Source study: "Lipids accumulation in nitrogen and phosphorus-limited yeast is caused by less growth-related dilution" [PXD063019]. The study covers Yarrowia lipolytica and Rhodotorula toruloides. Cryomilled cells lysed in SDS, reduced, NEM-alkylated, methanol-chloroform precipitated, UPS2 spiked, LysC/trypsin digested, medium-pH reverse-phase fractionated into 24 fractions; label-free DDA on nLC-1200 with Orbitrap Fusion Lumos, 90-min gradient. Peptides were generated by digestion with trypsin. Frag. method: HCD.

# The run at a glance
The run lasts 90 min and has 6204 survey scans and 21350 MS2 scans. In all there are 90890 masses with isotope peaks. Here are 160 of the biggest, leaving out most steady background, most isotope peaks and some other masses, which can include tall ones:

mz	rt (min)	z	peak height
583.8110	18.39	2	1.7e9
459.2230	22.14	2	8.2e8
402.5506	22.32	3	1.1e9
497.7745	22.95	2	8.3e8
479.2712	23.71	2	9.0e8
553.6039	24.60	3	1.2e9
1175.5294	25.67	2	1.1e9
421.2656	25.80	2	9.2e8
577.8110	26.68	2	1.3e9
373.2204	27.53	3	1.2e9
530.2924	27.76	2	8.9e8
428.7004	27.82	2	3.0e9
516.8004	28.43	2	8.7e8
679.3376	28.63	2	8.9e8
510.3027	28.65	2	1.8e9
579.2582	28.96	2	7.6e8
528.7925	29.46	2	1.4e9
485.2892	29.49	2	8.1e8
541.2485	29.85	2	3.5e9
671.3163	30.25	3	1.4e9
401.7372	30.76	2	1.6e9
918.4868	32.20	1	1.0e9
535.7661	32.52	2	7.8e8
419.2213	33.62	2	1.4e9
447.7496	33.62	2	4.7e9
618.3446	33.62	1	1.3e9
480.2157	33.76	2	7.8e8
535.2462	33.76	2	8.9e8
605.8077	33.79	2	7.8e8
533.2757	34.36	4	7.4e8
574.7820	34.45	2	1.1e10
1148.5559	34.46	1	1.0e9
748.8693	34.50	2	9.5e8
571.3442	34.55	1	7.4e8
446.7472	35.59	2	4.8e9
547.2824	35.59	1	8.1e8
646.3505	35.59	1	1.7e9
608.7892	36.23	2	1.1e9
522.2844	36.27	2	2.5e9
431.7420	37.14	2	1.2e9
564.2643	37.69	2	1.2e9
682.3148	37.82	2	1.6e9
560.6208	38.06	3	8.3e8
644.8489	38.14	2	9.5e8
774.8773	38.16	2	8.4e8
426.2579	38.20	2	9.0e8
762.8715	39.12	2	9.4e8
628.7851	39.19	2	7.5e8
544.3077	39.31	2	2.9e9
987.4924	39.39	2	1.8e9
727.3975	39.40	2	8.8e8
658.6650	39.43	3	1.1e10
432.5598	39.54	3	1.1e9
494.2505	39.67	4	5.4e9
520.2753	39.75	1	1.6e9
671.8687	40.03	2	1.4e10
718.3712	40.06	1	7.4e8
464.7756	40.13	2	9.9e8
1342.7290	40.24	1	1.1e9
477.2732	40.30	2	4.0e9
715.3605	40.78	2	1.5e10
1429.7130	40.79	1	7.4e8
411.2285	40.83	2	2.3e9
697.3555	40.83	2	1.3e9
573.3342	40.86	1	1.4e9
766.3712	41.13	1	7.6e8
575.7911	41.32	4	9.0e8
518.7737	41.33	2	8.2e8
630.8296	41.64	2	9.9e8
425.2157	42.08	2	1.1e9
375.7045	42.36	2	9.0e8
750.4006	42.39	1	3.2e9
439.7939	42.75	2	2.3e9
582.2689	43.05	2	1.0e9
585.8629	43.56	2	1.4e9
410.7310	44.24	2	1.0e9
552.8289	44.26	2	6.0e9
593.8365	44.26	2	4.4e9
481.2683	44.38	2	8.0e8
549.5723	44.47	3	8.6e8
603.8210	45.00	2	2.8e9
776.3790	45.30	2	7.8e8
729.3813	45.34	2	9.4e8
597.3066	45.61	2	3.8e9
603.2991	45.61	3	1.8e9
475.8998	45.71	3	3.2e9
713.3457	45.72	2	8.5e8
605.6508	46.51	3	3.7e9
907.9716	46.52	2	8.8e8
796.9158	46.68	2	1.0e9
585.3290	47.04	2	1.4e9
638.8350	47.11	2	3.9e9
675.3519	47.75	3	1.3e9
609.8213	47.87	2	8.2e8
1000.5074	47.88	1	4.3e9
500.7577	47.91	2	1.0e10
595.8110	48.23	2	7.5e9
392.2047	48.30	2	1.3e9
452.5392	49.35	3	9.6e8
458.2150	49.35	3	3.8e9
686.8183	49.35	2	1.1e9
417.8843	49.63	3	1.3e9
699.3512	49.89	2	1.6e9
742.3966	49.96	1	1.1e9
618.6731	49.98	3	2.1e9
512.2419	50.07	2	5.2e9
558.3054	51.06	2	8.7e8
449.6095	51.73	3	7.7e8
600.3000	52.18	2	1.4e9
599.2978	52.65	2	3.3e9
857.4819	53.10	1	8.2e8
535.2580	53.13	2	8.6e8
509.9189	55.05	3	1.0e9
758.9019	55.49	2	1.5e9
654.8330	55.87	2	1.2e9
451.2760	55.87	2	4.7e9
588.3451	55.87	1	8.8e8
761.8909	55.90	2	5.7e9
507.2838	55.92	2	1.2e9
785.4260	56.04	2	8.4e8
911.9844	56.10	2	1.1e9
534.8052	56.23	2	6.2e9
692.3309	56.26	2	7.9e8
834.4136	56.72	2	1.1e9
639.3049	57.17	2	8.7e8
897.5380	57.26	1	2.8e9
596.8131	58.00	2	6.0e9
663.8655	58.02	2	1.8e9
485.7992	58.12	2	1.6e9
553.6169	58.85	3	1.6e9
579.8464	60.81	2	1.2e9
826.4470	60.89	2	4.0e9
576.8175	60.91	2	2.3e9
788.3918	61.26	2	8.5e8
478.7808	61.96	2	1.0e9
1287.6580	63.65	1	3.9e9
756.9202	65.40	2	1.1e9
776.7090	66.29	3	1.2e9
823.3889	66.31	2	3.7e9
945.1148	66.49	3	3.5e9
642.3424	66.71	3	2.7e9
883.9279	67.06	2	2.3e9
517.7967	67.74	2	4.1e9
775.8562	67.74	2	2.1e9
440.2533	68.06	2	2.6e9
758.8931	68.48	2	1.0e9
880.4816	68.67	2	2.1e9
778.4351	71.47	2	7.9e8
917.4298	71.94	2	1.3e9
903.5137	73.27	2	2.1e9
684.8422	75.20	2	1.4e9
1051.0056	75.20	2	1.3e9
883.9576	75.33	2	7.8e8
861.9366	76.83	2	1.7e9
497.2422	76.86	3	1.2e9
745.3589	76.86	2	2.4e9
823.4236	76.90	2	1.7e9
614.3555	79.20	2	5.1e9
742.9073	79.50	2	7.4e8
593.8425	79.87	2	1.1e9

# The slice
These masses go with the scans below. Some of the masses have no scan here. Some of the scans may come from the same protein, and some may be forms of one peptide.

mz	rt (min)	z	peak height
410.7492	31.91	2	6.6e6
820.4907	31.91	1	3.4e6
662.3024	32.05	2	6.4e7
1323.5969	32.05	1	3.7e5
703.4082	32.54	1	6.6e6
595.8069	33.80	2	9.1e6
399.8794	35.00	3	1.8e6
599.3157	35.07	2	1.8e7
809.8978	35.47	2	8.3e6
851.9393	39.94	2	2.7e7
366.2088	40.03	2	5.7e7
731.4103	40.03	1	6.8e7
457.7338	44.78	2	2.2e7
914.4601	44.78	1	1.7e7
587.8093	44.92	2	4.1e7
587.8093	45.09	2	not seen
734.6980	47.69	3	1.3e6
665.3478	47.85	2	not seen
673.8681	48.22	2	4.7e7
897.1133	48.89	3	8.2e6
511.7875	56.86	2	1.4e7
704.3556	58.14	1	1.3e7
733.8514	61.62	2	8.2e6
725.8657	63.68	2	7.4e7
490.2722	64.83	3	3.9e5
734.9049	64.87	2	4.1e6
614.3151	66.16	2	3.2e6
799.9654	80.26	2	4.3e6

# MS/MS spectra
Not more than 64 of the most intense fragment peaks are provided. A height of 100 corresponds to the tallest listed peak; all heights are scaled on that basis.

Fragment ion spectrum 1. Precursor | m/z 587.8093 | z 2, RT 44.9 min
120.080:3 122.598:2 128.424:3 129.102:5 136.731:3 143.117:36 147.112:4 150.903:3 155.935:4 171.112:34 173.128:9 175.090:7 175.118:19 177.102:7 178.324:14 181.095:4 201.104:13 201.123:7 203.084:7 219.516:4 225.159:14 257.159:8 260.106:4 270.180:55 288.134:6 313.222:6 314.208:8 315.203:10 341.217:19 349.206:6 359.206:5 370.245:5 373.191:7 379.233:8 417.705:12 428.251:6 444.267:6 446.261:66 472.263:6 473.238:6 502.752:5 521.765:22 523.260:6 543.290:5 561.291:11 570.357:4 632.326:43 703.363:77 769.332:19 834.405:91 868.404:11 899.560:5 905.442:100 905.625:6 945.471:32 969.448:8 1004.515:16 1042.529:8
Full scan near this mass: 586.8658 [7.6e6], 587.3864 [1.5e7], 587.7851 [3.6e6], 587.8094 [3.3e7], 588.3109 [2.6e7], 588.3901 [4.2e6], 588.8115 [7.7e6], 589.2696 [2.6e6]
Call: GLVAMAADPTTK - firm, 99%
Annotated peaks:
147.11 → y1
349.21 → y3
446.26 → y4
561.29 → y5
632.33 → y6
703.36 → y7
834.41 → y8
417.71 → y8++
905.44 → y9
1004.52 → y10
502.75 → y10++
171.11 → b2
270.18 → b3
341.22 → b4
472.26 → b5
543.29 → b6
129.10 → y1-H2O
428.25 → y4-H2O
143.12 → a2
313.22 → a4
444.27 → a5
175.09 → int(AM-CO)
203.08 → int(AM)
373.19 → int(VAMA)

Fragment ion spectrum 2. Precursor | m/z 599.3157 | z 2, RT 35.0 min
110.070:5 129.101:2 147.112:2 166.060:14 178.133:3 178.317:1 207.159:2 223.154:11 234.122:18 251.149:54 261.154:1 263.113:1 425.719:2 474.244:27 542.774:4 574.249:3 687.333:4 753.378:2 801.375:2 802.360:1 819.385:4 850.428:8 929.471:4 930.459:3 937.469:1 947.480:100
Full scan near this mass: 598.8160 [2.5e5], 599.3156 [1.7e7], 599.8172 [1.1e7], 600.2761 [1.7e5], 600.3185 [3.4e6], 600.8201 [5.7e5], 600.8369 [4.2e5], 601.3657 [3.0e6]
Call: LHPPSYELNK - firm, 99%
Annotated peaks:
147.11 → y1
261.15 → y2
753.38 → y6
850.43 → y7
425.72 → y7++
947.48 → y8
474.24 → y8++
542.77 → y9++
251.15 → b2
937.47 → b8
129.10 → y1-H2O
929.47 → y8-H2O
930.46 → y8-NH3
223.15 → a2
574.25 → int(PPSYE)
687.33 → int(PPSYEL)
110.07 → imm H

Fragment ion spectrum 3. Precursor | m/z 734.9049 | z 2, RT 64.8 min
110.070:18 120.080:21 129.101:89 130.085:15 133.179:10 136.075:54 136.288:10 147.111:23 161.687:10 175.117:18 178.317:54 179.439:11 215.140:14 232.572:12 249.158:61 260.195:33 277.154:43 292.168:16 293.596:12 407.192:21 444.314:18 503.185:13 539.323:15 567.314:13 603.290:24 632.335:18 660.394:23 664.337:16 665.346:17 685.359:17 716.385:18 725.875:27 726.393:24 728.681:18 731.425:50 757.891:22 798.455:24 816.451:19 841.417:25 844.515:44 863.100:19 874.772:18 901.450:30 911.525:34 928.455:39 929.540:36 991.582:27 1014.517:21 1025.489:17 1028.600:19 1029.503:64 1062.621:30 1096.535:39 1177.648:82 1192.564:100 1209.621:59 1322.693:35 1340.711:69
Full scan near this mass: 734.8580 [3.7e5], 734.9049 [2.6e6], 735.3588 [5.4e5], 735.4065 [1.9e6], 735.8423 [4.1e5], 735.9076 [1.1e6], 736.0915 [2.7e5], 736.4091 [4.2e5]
Call: KYDAFLASEALIK - firm, 99%
Annotated peaks:
147.11 → y1
260.20 → y2
444.31 → y4
660.39 → y6
731.43 → y7
844.52 → y8
991.58 → y9
1062.62 → y10
1177.65 → y11
1340.71 → y12
292.17 → b2
407.19 → b3
1025.49 → b9
1096.54 → b10
1209.62 → b11
1322.69 → b12
129.10 → y1-H2O
130.09 → y1-NH3
726.39 → p-NH3++
120.08 → imm F
136.08 → imm Y
Probable second peptide in the scan: YLYTSGYEGFIR, 2+, precursor 734.86. Ions: y1 175.12, b2 277.15, y7 841.42, y8 928.46, y9 1029.50, y10 1192.56

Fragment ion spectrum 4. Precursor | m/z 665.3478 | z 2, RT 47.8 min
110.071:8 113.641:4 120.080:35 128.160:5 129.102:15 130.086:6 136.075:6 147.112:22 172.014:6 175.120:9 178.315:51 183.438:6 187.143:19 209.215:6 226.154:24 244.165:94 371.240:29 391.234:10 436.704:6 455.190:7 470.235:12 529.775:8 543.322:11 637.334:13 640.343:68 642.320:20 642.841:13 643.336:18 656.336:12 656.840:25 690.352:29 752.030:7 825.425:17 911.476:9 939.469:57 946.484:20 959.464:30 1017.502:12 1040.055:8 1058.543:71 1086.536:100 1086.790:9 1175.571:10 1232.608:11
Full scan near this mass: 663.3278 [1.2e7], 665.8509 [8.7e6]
Call: not identified

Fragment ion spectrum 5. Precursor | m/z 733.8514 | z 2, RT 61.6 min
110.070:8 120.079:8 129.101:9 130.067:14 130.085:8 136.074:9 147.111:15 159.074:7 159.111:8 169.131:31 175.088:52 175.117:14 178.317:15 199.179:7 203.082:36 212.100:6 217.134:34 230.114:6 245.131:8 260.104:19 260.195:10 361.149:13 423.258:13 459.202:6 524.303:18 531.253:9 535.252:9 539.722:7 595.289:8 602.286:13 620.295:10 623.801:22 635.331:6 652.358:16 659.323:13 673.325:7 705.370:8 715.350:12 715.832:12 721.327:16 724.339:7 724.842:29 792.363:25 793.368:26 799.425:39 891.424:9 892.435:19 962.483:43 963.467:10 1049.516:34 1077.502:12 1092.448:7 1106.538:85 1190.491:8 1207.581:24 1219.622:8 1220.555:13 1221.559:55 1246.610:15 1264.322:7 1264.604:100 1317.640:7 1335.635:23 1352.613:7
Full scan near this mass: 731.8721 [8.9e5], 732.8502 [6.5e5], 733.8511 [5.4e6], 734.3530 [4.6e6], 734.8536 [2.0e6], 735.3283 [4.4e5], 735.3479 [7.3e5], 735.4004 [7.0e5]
Call: MAGTGSYFQTYLK - firm, 99%
Annotated peaks:
147.11 → y1
260.20 → y2
423.26 → y3
524.30 → y4
652.36 → y5
799.43 → y6
962.48 → y7
1049.52 → y8
1106.54 → y9
1207.58 → y10
1264.60 → y11
1335.64 → y12
203.08 → b2
260.10 → b3
361.15 → b4
129.10 → y1-H2O
130.09 → y1-NH3
635.33 → y5-NH3
595.29 → y10-H2O++
623.80 → y11-H2O++
1317.64 → y12-H2O
659.32 → y12-H2O++
175.09 → a2
724.84 → p-H2O++
159.07 → int(GT)
120.08 → imm F
136.07 → imm Y

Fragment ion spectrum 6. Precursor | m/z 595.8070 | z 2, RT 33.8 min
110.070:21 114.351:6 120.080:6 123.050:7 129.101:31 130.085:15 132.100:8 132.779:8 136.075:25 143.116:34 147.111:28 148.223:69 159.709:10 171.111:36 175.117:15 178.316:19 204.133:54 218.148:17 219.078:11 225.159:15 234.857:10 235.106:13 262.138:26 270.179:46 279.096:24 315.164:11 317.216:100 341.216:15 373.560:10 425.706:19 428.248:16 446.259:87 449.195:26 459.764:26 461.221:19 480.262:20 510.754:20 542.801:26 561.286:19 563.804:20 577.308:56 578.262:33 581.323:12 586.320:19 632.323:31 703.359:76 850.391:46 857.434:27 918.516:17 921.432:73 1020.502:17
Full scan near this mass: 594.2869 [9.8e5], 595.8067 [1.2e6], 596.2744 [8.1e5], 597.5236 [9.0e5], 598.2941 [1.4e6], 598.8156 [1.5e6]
Against scan 1, the neutral mass is about 16.00 Da heavier. Recurring here: scan 1's b2, b3, b4, y1, y4, y5, y6 and y7. Shifted by that mass, divided by the ion's charge: that scan's y8 to 850.39, y8++ to 425.71, y9 to 921.43, y10 to 1020.50, y10++ to 510.75.
Call: GLVAM[+15.9949]AADPTTK - firm, 99%
Annotated peaks:
147.11 → y1
446.26 → y4
561.29 → y5
632.32 → y6
703.36 → y7
850.39 → y8
425.71 → y8++
921.43 → y9
461.22 → y9++
1020.50 → y10
510.75 → y10++
171.11 → b2
270.18 → b3
341.22 → b4
129.10 → y1-H2O
130.09 → y1-NH3
428.25 → y4-H2O
857.43 → y9-CH4SO
143.12 → a2
563.80 → p-CH4SO++
219.08 → int(AM[+15.9949])

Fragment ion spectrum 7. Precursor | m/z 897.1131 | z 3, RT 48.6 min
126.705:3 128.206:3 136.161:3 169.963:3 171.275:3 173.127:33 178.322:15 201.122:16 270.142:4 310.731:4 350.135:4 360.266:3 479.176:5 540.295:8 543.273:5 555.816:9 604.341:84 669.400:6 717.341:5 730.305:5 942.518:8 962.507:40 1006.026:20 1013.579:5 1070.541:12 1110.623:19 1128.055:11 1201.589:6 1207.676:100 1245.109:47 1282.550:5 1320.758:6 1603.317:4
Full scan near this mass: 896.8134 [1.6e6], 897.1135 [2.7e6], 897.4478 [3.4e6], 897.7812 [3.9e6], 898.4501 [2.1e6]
Call: TVSFDESPSSSSSALPPATTAPRPTAK - good, 90%
Annotated peaks:
669.40 → y6
1013.58 → y10
1110.62 → y11
555.82 → y11++
1207.68 → y12
604.34 → y12++
1320.76 → y13
962.51 → y20++
1006.03 → y21++
1070.54 → y22++
1128.06 → y23++
1201.59 → y24++
1245.11 → y25++
201.12 → b2
270.14 → b3-H2O
173.13 → a2
350.14 → int(SFD)
479.18 → int(SFDE)

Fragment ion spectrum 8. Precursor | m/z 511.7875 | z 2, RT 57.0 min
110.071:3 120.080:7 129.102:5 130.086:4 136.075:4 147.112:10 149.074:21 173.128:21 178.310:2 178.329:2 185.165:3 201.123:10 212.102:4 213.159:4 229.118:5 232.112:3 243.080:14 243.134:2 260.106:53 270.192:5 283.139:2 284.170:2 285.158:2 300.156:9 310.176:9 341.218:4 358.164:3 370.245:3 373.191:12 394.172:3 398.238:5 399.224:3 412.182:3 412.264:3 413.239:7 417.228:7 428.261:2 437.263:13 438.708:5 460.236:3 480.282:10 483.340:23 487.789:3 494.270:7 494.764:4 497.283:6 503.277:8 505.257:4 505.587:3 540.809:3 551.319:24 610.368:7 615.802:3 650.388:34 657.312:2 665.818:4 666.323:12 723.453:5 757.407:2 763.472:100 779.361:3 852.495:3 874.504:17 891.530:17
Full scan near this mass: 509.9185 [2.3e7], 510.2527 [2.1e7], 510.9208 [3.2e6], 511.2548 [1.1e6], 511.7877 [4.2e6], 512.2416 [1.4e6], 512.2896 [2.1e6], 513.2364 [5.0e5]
Call: MQLVAGLYK - firm, 99%
Annotated peaks:
147.11 → y1
310.18 → y2
480.28 → y4
551.32 → y5
650.39 → y6
763.47 → y7
891.53 → y8
260.11 → b2
373.19 → b3
129.10 → y1-H2O
130.09 → y1-NH3
874.50 → y8-NH3
243.08 → b2-NH3
232.11 → a2
503.28 → p-NH3++
185.17 → int(LV-CO)
213.16 → int(LV)
341.22 → int(QLV)
136.08 → imm Y

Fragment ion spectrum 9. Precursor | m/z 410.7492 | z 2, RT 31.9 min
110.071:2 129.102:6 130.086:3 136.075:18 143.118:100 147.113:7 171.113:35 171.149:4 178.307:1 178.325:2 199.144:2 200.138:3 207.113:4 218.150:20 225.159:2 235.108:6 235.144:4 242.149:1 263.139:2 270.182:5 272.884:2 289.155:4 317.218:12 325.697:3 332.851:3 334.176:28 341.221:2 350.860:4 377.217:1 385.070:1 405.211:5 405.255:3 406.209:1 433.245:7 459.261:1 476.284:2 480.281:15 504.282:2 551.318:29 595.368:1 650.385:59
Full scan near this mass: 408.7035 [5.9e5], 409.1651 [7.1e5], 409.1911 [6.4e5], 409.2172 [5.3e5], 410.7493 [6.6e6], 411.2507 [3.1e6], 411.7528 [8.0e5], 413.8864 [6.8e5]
Call: AVVAYVAK - good, 95%
Annotated peaks:
147.11 → y1
218.15 → y2
317.22 → y3
480.28 → y4
551.32 → y5
650.39 → y6
325.70 → y6++
171.11 → b2
270.18 → b3
341.22 → b4
504.28 → b5
129.10 → y1-H2O
130.09 → y1-NH3
200.14 → y2-H2O
143.12 → a2
476.28 → a5
171.15 → int(VV-CO)
199.14 → int(VV)
207.11 → int(AY-CO)
235.11 → int(AY)
235.14 → int(YV-CO)
263.14 → int(YV)
334.18 → int(VAY)
405.21 → int(AYVA)
433.25 → int(VVAY)
136.08 → imm Y

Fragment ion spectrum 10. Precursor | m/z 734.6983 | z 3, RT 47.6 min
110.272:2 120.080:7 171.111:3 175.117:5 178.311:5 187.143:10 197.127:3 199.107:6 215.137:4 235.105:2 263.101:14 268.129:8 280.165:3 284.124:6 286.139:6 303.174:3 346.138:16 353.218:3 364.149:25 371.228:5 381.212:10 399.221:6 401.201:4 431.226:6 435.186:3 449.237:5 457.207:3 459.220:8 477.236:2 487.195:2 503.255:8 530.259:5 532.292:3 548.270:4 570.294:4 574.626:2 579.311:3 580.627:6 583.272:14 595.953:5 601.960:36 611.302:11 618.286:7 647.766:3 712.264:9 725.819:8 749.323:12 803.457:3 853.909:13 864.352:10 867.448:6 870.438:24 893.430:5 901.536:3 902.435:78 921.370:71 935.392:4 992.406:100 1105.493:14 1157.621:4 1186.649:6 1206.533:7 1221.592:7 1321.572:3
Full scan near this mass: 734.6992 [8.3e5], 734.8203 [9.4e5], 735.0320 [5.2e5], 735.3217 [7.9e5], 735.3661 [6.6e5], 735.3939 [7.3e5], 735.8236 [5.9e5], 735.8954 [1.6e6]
Call: TPSLPPATTDPEQPHTPLM[+15.9949]R - good, 90%
Annotated peaks:
175.12 → y1
532.29 → y4
867.45 → y7
1221.59 → y10
611.30 → y10++
853.91 → y15++
902.44 → y16++
199.11 → b2
286.14 → b3
399.22 → b4
870.44 → y16-CH4SO++
893.43 → y16-H2O++
268.13 → b3-H2O
381.21 → b4-H2O
171.11 → a2
371.23 → a4
583.27 → int(PPATTD)

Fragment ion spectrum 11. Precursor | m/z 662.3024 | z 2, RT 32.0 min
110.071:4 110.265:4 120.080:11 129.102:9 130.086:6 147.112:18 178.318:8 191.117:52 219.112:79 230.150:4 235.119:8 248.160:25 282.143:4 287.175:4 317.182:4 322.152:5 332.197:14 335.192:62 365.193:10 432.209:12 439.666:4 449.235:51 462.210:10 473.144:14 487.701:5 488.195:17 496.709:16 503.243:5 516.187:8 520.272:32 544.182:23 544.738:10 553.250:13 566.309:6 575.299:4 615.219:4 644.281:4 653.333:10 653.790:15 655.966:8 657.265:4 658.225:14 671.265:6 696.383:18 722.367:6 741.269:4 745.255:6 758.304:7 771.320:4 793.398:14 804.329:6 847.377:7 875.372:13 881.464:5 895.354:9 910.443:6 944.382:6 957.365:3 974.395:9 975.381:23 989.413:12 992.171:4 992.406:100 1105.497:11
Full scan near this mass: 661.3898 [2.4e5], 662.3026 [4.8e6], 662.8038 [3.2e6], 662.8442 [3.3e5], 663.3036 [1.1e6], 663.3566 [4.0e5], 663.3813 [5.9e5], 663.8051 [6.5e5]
Call: AFLPHSC[+47.9847]ANSTK - good, 90%
Annotated peaks:
147.11 → y1
248.16 → y2
335.19 → y3
449.24 → y4
520.27 → y5
671.27 → y6
758.30 → y7
895.35 → y8
992.41 → y9
496.71 → y9++
1105.50 → y10
553.25 → y10++
219.11 → b2
332.20 → b3
566.31 → b5
653.33 → b6
804.33 → b7
875.37 → b8
989.41 → b9
129.10 → y1-H2O
130.09 → y1-NH3
230.15 → y2-H2O
317.18 → y3-H2O
432.21 → y4-NH3
503.24 → y5-NH3
741.27 → y7-NH3
439.67 → y8-NH3++
974.40 → y9-H2O
975.38 → y9-NH3
487.70 → y9-H2O++
488.20 → y9-NH3++
544.74 → y10-NH3++
191.12 → a2
847.38 → a8
653.79 → p-NH3++
235.12 → int(PH)
322.15 → int(PHS)
473.14 → int(PHSC[+47.9847])
544.18 → int(PHSC[+47.9847]A)
658.23 → int(PHSC[+47.9847]AN)
110.07 → imm H
120.08 → imm F

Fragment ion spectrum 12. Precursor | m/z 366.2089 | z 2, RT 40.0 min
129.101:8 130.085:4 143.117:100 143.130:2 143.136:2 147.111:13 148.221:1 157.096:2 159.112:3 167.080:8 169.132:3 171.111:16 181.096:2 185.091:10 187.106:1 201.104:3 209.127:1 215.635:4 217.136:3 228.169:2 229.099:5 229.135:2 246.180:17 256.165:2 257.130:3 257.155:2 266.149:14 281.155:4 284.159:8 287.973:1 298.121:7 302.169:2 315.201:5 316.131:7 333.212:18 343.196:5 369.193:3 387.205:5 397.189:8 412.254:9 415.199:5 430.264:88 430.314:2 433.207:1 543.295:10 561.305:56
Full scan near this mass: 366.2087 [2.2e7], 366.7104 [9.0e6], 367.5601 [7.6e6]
Call: GLMPSVK - firm, 98%
Annotated peaks:
147.11 → y1
246.18 → y2
333.21 → y3
430.26 → y4
215.64 → y4++
561.31 → y5
281.16 → y5++
171.11 → b2
129.10 → y1-H2O
130.09 → y1-NH3
228.17 → y2-H2O
315.20 → y3-H2O
412.25 → y4-H2O
543.30 → y5-H2O
143.12 → a2
157.10 → int(PS-CO)
159.11 → int(SV-CO)
167.08 → int(PS-H2O)
185.09 → int(PS)
187.11 → int(SV)
201.10 → int(MP-CO)
229.10 → int(MP)
266.15 → int(PSV-H2O)
284.16 → int(PSV)
298.12 → int(MPS-H2O)
316.13 → int(MPS)
415.20 → int(MPSV)

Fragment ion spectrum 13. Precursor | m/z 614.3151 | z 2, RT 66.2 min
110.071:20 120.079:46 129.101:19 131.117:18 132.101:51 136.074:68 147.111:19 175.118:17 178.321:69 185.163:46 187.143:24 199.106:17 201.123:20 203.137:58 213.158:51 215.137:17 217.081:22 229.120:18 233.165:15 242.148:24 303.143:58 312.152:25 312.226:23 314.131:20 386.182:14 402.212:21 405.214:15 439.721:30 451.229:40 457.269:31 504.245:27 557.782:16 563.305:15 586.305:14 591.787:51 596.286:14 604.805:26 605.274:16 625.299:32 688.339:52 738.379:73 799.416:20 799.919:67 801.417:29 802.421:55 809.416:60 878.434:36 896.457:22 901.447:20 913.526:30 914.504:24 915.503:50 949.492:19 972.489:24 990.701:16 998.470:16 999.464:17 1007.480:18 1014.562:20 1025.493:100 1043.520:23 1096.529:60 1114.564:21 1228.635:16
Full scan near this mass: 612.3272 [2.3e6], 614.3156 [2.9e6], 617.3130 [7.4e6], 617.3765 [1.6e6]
Against scan 3, this peptide measures about 241.18 Da lighter. The peaks in common include that scan's b9 and b10. Shifted by that mass: scan 3's y4 to 203.14 (y2 here).
Call: KYDAFLASEAL - firm, 99%
Annotated peaks:
132.10 → y1
203.14 → y2
625.30 → b5
738.38 → b6
809.42 → b7
405.21 → b7++
896.46 → b8
1025.49 → b9
1096.53 → b10
878.43 → b8-H2O
439.72 → b8-H2O++
1007.48 → b9-H2O
504.25 → b9-H2O++
120.08 → imm F
136.07 → imm Y

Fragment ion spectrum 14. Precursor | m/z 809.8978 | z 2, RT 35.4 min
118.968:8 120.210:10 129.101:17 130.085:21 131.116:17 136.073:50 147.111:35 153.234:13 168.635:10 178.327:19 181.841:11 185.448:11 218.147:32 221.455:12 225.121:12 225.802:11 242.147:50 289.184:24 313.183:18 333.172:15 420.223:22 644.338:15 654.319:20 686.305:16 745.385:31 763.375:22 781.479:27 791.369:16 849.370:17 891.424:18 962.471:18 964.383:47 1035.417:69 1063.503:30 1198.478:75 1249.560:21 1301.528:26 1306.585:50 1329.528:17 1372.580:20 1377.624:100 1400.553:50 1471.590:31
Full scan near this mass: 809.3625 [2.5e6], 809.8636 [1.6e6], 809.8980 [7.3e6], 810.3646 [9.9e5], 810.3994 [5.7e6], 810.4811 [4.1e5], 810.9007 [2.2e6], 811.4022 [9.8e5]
Call: LQAGGETAQSLTEGEK - good, 90%
Annotated peaks:
147.11 → y1
333.17 → y3
763.38 → y7
891.42 → y8
962.47 → y9
1063.50 → y10
1249.56 → y12
1306.59 → y13
1377.62 → y14
242.15 → b2
313.18 → b3
129.10 → y1-H2O
130.09 → y1-NH3
225.12 → b2-NH3
Probable second peptide in the scan: AREEAEYDAYMAAK, 2+, precursor 809.36. Ions: y2 218.15, y3 289.18, y4 420.22, y6 654.32, b6 686.31, b8 964.38, b9 1035.42, b10 1198.48, b11 1329.53, b12 1400.55, b13 1471.59

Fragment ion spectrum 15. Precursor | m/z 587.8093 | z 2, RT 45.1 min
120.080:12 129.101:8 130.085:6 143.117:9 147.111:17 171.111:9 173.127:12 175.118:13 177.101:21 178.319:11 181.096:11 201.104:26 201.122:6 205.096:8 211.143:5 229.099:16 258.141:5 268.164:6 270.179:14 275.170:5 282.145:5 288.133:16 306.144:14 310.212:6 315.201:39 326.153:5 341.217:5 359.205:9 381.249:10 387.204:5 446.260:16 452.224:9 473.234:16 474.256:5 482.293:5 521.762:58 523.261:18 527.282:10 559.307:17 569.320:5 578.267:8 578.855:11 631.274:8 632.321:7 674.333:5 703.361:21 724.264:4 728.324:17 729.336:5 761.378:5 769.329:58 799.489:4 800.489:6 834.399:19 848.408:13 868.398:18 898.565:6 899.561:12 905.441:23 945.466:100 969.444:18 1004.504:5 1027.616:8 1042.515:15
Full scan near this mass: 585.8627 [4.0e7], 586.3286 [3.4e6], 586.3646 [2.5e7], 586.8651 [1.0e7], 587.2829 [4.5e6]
Same precursor as scan 1 and at about the same time. The peaks in common include that scan's b4, y1, y4, y6, y7, y8, y9 and y10.
Call: GLVAMAADPTTK - firm, 99%
Annotated peaks:
147.11 → y1
446.26 → y4
632.32 → y6
703.36 → y7
834.40 → y8
905.44 → y9
1004.50 → y10
559.31 → y11++
171.11 → b2
270.18 → b3
341.22 → b4
129.10 → y1-H2O
130.09 → y1-NH3
143.12 → a2

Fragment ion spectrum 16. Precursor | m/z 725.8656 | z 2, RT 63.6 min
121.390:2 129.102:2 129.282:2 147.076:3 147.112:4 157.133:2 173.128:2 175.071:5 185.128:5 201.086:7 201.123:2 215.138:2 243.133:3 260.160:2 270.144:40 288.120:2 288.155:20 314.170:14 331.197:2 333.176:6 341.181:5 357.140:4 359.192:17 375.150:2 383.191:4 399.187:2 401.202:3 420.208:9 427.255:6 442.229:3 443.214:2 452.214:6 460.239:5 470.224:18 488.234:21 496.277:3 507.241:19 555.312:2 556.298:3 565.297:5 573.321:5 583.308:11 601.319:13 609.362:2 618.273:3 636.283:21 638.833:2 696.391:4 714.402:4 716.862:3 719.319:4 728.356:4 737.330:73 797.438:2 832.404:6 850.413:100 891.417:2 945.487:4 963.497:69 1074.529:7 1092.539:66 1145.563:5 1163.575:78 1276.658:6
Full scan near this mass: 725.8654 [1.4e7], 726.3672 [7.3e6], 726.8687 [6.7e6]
Call: SSIAQ[+0.9840]ILTESSGEK - firm, 99%
Annotated peaks:
147.11 → y1
333.18 → y3
420.21 → y4
507.24 → y5
636.28 → y6
737.33 → y7
850.41 → y8
963.50 → y9
1092.54 → y10
1163.58 → y11
1276.66 → y12
638.83 → y12++
175.07 → b2
288.16 → b3
359.19 → b4
488.23 → b5
601.32 → b6
714.40 → b7
129.10 → y1-H2O
618.27 → y6-H2O
719.32 → y7-H2O
832.40 → y8-H2O
945.49 → y9-H2O
1074.53 → y10-H2O
1145.56 → y11-H2O
270.14 → b3-H2O
341.18 → b4-H2O
470.22 → b5-H2O
583.31 → b6-H2O
696.39 → b7-H2O
797.44 → b8-H2O
147.08 → a2
260.16 → a3
331.20 → a4
460.24 → a5
573.32 → a6
716.86 → p-H2O++
157.13 → int(IA-CO)
173.13 → int(SI-CO)
185.13 → int(IA)
201.09 → int(AQ[+0.9840])
201.12 → int(SI)
215.14 → int(LT)
243.13 → int(Q[+0.9840]I)
314.17 → int(IAQ[+0.9840])
401.20 → int(SIAQ[+0.9840])
427.26 → int(IAQ[+0.9840]I)

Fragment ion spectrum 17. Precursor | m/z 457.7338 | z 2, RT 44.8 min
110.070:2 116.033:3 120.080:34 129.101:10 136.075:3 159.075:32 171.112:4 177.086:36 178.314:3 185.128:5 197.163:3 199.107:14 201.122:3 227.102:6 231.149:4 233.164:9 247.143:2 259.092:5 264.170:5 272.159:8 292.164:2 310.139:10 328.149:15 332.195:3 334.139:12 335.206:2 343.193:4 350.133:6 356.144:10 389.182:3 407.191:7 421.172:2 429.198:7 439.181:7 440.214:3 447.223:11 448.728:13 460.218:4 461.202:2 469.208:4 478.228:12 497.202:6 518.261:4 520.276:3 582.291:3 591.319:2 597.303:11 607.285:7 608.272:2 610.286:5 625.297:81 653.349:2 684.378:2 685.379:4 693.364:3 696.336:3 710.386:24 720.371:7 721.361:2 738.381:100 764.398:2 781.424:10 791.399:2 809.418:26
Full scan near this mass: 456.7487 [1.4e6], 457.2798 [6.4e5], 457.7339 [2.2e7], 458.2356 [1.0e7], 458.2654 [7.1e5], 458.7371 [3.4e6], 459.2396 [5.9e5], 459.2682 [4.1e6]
Relative to scan 13, this peptide measures about 313.16 Da lighter. The peaks in common include that scan's b5, b6 and b7.
Call: KYDAFLAS - firm, 99%
Annotated peaks:
177.09 → y2
292.16 → b2
407.19 → b3
478.23 → b4
625.30 → b5
738.38 → b6
809.42 → b7
159.08 → y2-H2O
272.16 → y3-H2O
389.18 → b3-H2O
460.22 → b4-H2O
461.20 → b4-NH3
607.29 → b5-H2O
608.27 → b5-NH3
720.37 → b6-H2O
791.40 → b7-H2O
264.17 → a2
597.30 → a5
710.39 → a6
781.42 → a7
448.73 → p-H2O++
185.13 → int(LA)
332.20 → int(AFL)
334.14 → int(DAF)
350.13 → int(YDA)
447.22 → int(DAFL)
497.20 → int(YDAF)
120.08 → imm F
136.08 → imm Y

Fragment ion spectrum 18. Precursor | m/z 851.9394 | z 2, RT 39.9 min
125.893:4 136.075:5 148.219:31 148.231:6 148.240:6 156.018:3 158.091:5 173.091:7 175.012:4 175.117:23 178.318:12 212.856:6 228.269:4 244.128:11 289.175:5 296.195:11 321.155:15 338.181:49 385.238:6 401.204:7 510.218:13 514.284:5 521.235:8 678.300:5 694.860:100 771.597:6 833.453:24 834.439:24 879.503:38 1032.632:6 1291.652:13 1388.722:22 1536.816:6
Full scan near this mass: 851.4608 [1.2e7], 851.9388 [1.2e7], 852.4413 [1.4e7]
Call: TAAAPPAEDPAPAAVPTR - good, 90%
Annotated peaks:
175.12 → y1
879.50 → y9
1291.65 → y13
1388.72 → y14
694.86 → y14++
173.09 → b2
244.13 → b3
158.09 → y1-NH3
510.22 → int(PPAED)

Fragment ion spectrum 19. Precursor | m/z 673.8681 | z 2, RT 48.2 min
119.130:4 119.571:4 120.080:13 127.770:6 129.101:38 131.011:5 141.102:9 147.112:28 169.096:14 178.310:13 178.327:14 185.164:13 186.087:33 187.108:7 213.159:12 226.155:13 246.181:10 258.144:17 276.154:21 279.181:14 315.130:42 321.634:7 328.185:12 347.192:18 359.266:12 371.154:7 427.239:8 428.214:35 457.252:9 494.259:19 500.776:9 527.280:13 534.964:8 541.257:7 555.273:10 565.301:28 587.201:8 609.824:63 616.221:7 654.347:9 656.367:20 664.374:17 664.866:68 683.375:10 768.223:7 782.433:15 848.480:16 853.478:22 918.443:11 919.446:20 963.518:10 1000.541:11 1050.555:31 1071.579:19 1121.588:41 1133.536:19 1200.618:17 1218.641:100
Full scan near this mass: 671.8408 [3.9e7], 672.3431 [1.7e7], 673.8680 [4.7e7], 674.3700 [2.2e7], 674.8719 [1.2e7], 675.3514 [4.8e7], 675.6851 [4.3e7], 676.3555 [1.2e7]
Call: KPASDALVAFAEK - firm, 99%
Annotated peaks:
147.11 → y1
276.15 → y2
347.19 → y3
494.26 → y4
565.30 → y5
664.37 → y6
848.48 → y8
963.52 → y9
1050.56 → y10
1121.59 → y11
1218.64 → y12
609.82 → y12++
226.16 → b2
683.38 → b7
782.43 → b8
853.48 → b9
427.24 → b9++
1000.54 → b10
500.78 → b10++
1071.58 → b11
1200.62 → b12
129.10 → y1-H2O
258.14 → y2-H2O
279.18 → b3-H2O
527.28 → b11-H2O++
664.87 → p-H2O++
141.10 → int(PA-CO)
169.10 → int(PA)
185.16 → int(LV-CO)
213.16 → int(LV)
371.15 → int(PASD)
555.27 → int(PASDAL)
120.08 → imm F

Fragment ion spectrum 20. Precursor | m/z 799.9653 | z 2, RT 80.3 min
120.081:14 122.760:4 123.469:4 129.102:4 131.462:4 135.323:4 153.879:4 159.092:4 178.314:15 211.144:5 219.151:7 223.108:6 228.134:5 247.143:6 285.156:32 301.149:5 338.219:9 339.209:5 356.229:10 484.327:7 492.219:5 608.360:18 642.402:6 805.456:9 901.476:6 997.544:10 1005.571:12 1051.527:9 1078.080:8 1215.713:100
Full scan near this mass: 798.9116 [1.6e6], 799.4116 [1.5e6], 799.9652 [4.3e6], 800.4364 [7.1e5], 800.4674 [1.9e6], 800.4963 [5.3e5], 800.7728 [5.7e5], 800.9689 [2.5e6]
Call: INGVPLSLYGTPVLR - firm, 99%
Annotated peaks:
484.33 → y4
642.40 → y6
805.46 → y7
1005.57 → y9
1215.71 → y11
608.36 → y11++
228.13 → b2
285.16 → b3
997.54 → b10-NH3
211.14 → int(PL)

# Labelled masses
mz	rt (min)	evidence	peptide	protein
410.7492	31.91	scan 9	AVVAYVAK	RHTO0S22e00452g1_1 (A0A061BHV9)
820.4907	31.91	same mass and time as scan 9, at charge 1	AVVAYVAK	RHTO0S22e00452g1_1 (A0A061BHV9)
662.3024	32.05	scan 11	AFLPHSC[+47.9847]ANSTK	Ribosomal protein (A0A2T0AAZ1)
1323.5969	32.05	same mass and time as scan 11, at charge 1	AFLPHSC[+47.9847]ANSTK	Ribosomal protein (A0A2T0AAZ1)
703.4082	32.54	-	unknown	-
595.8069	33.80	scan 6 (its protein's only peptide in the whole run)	GLVAM[+15.9949]AADPTTK	PPIase cyclophilin-type domain-containing protein (A0A0K3CKJ1) (rests on one peptide)
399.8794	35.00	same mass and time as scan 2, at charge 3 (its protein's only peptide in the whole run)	LHPPSYELNK	BY PROTMAP: gi|472586316|gb|EMS23844.1| cytochrome c oxidase assembly protein COX15 [Rhodosporidium toruloides NP11] gi|647397597|emb|CDR40753.1| RHTO0S05e06942g1_1 [Rhodosporidium toruloides] (A0A0K3CKD0) (rests on one peptide)
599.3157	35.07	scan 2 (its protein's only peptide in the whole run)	LHPPSYELNK	BY PROTMAP: gi|472586316|gb|EMS23844.1| cytochrome c oxidase assembly protein COX15 [Rhodosporidium toruloides NP11] gi|647397597|emb|CDR40753.1| RHTO0S05e06942g1_1 [Rhodosporidium toruloides] (A0A0K3CKD0) (rests on one peptide)
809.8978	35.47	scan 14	LQAGGETAQSLTEGEK	BY PROTMAP: gi|342319417|gb|EGU11366.1| tRNA guanine-N7-methyltransferase subunit TRM82 [Rhodotorula glutinis ATCC 204091] (A0A0K3CJP8)
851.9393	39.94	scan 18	TAAAPPAEDPAPAAVPTR	Microtubule associated protein (A0A2T0A7T6)
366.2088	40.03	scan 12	GLMPSVK	Ribosomal protein (A0A2T0AAZ1)
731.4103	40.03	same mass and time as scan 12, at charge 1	GLMPSVK	Ribosomal protein (A0A2T0AAZ1)
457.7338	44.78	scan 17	KYDAFLAS	Ribosomal protein (A0A061AI54)
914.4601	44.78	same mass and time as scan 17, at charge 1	KYDAFLAS	Ribosomal protein (A0A061AI54)
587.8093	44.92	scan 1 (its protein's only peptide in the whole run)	GLVAMAADPTTK	PPIase cyclophilin-type domain-containing protein (A0A0K3CKJ1) (rests on one peptide)
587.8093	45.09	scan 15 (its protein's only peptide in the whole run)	GLVAMAADPTTK	PPIase cyclophilin-type domain-containing protein (A0A0K3CKJ1) (rests on one peptide)
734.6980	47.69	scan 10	TPSLPPATTDPEQPHTPLM[+15.9949]R	BY PROTMAP: gi|342319417|gb|EGU11366.1| tRNA guanine-N7-methyltransferase subunit TRM82 [Rhodotorula glutinis ATCC 204091] (A0A0K3CJP8)
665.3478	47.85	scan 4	unknown	-
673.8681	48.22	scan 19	KPASDALVAFAEK	Microtubule associated protein (A0A2T0A7T6)
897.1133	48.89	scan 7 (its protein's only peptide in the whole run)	TVSFDESPSSSSSALPPATTAPRPTAK	Thioredoxin-like fold domain-containing protein (A0A0K3C6I0) (rests on one peptide)
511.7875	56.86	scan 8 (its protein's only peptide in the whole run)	MQLVAGLYK	FGENESH: predicted gene_5.294 protein (A0A0K3CDB3) (rests on one peptide)
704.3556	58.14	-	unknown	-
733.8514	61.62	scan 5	MAGTGSYFQTYLK	Microtubule associated protein (A0A2T0A7T6)
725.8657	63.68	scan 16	SSIAQ[+0.9840]ILTESSGEK	Ribosomal protein (A0A061AI54)
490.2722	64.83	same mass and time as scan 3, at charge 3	KYDAFLASEALIK	Ribosomal protein (A0A061AI54)
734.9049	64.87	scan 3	KYDAFLASEALIK	Ribosomal protein (A0A061AI54)
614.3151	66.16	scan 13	KYDAFLASEAL	Ribosomal protein (A0A061AI54)
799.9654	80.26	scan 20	INGVPLSLYGTPVLR	RHTO0S22e00452g1_1 (A0A061BHV9)

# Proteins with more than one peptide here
- Scans 3, 13, 16 and 17: 4 peptides of Ribosomal protein (AAT19DRAFT_16003, A0A061AI54). These scans cover residues 13-26 and 108-120 of its 219 residues.
- Scans 5, 18 and 19: 3 peptides of Microtubule associated protein (AAT19DRAFT_15659, A0A2T0A7T6). These scans cover residues 1146-1158, 1601-1618 and 2432-2444 of its 2527 residues.
- Scans 9 and 20: 2 peptides of RHTO0S22e00452g1_1 (RHTO0S_22e00452g, A0A061BHV9). These scans cover residues 31-45 and 97-104 of its 152 residues.
- Scans 10 and 14: 2 peptides of BY PROTMAP: gi|342319417|gb|EGU11366.1| tRNA guanine-N7-methyltransferase subunit TRM82 [Rhodotorula glutinis ATCC 204091] (FGENESH: predicted gene_8.461, A0A0K3CJP8). These scans cover residues 400-419 and 541-556 of its 583 residues.
- Scans 11 and 12: 2 peptides of Ribosomal protein (AAT19DRAFT_14200, A0A2T0AAZ1). These scans cover residues 353-364 and 431-437 of its 533 residues.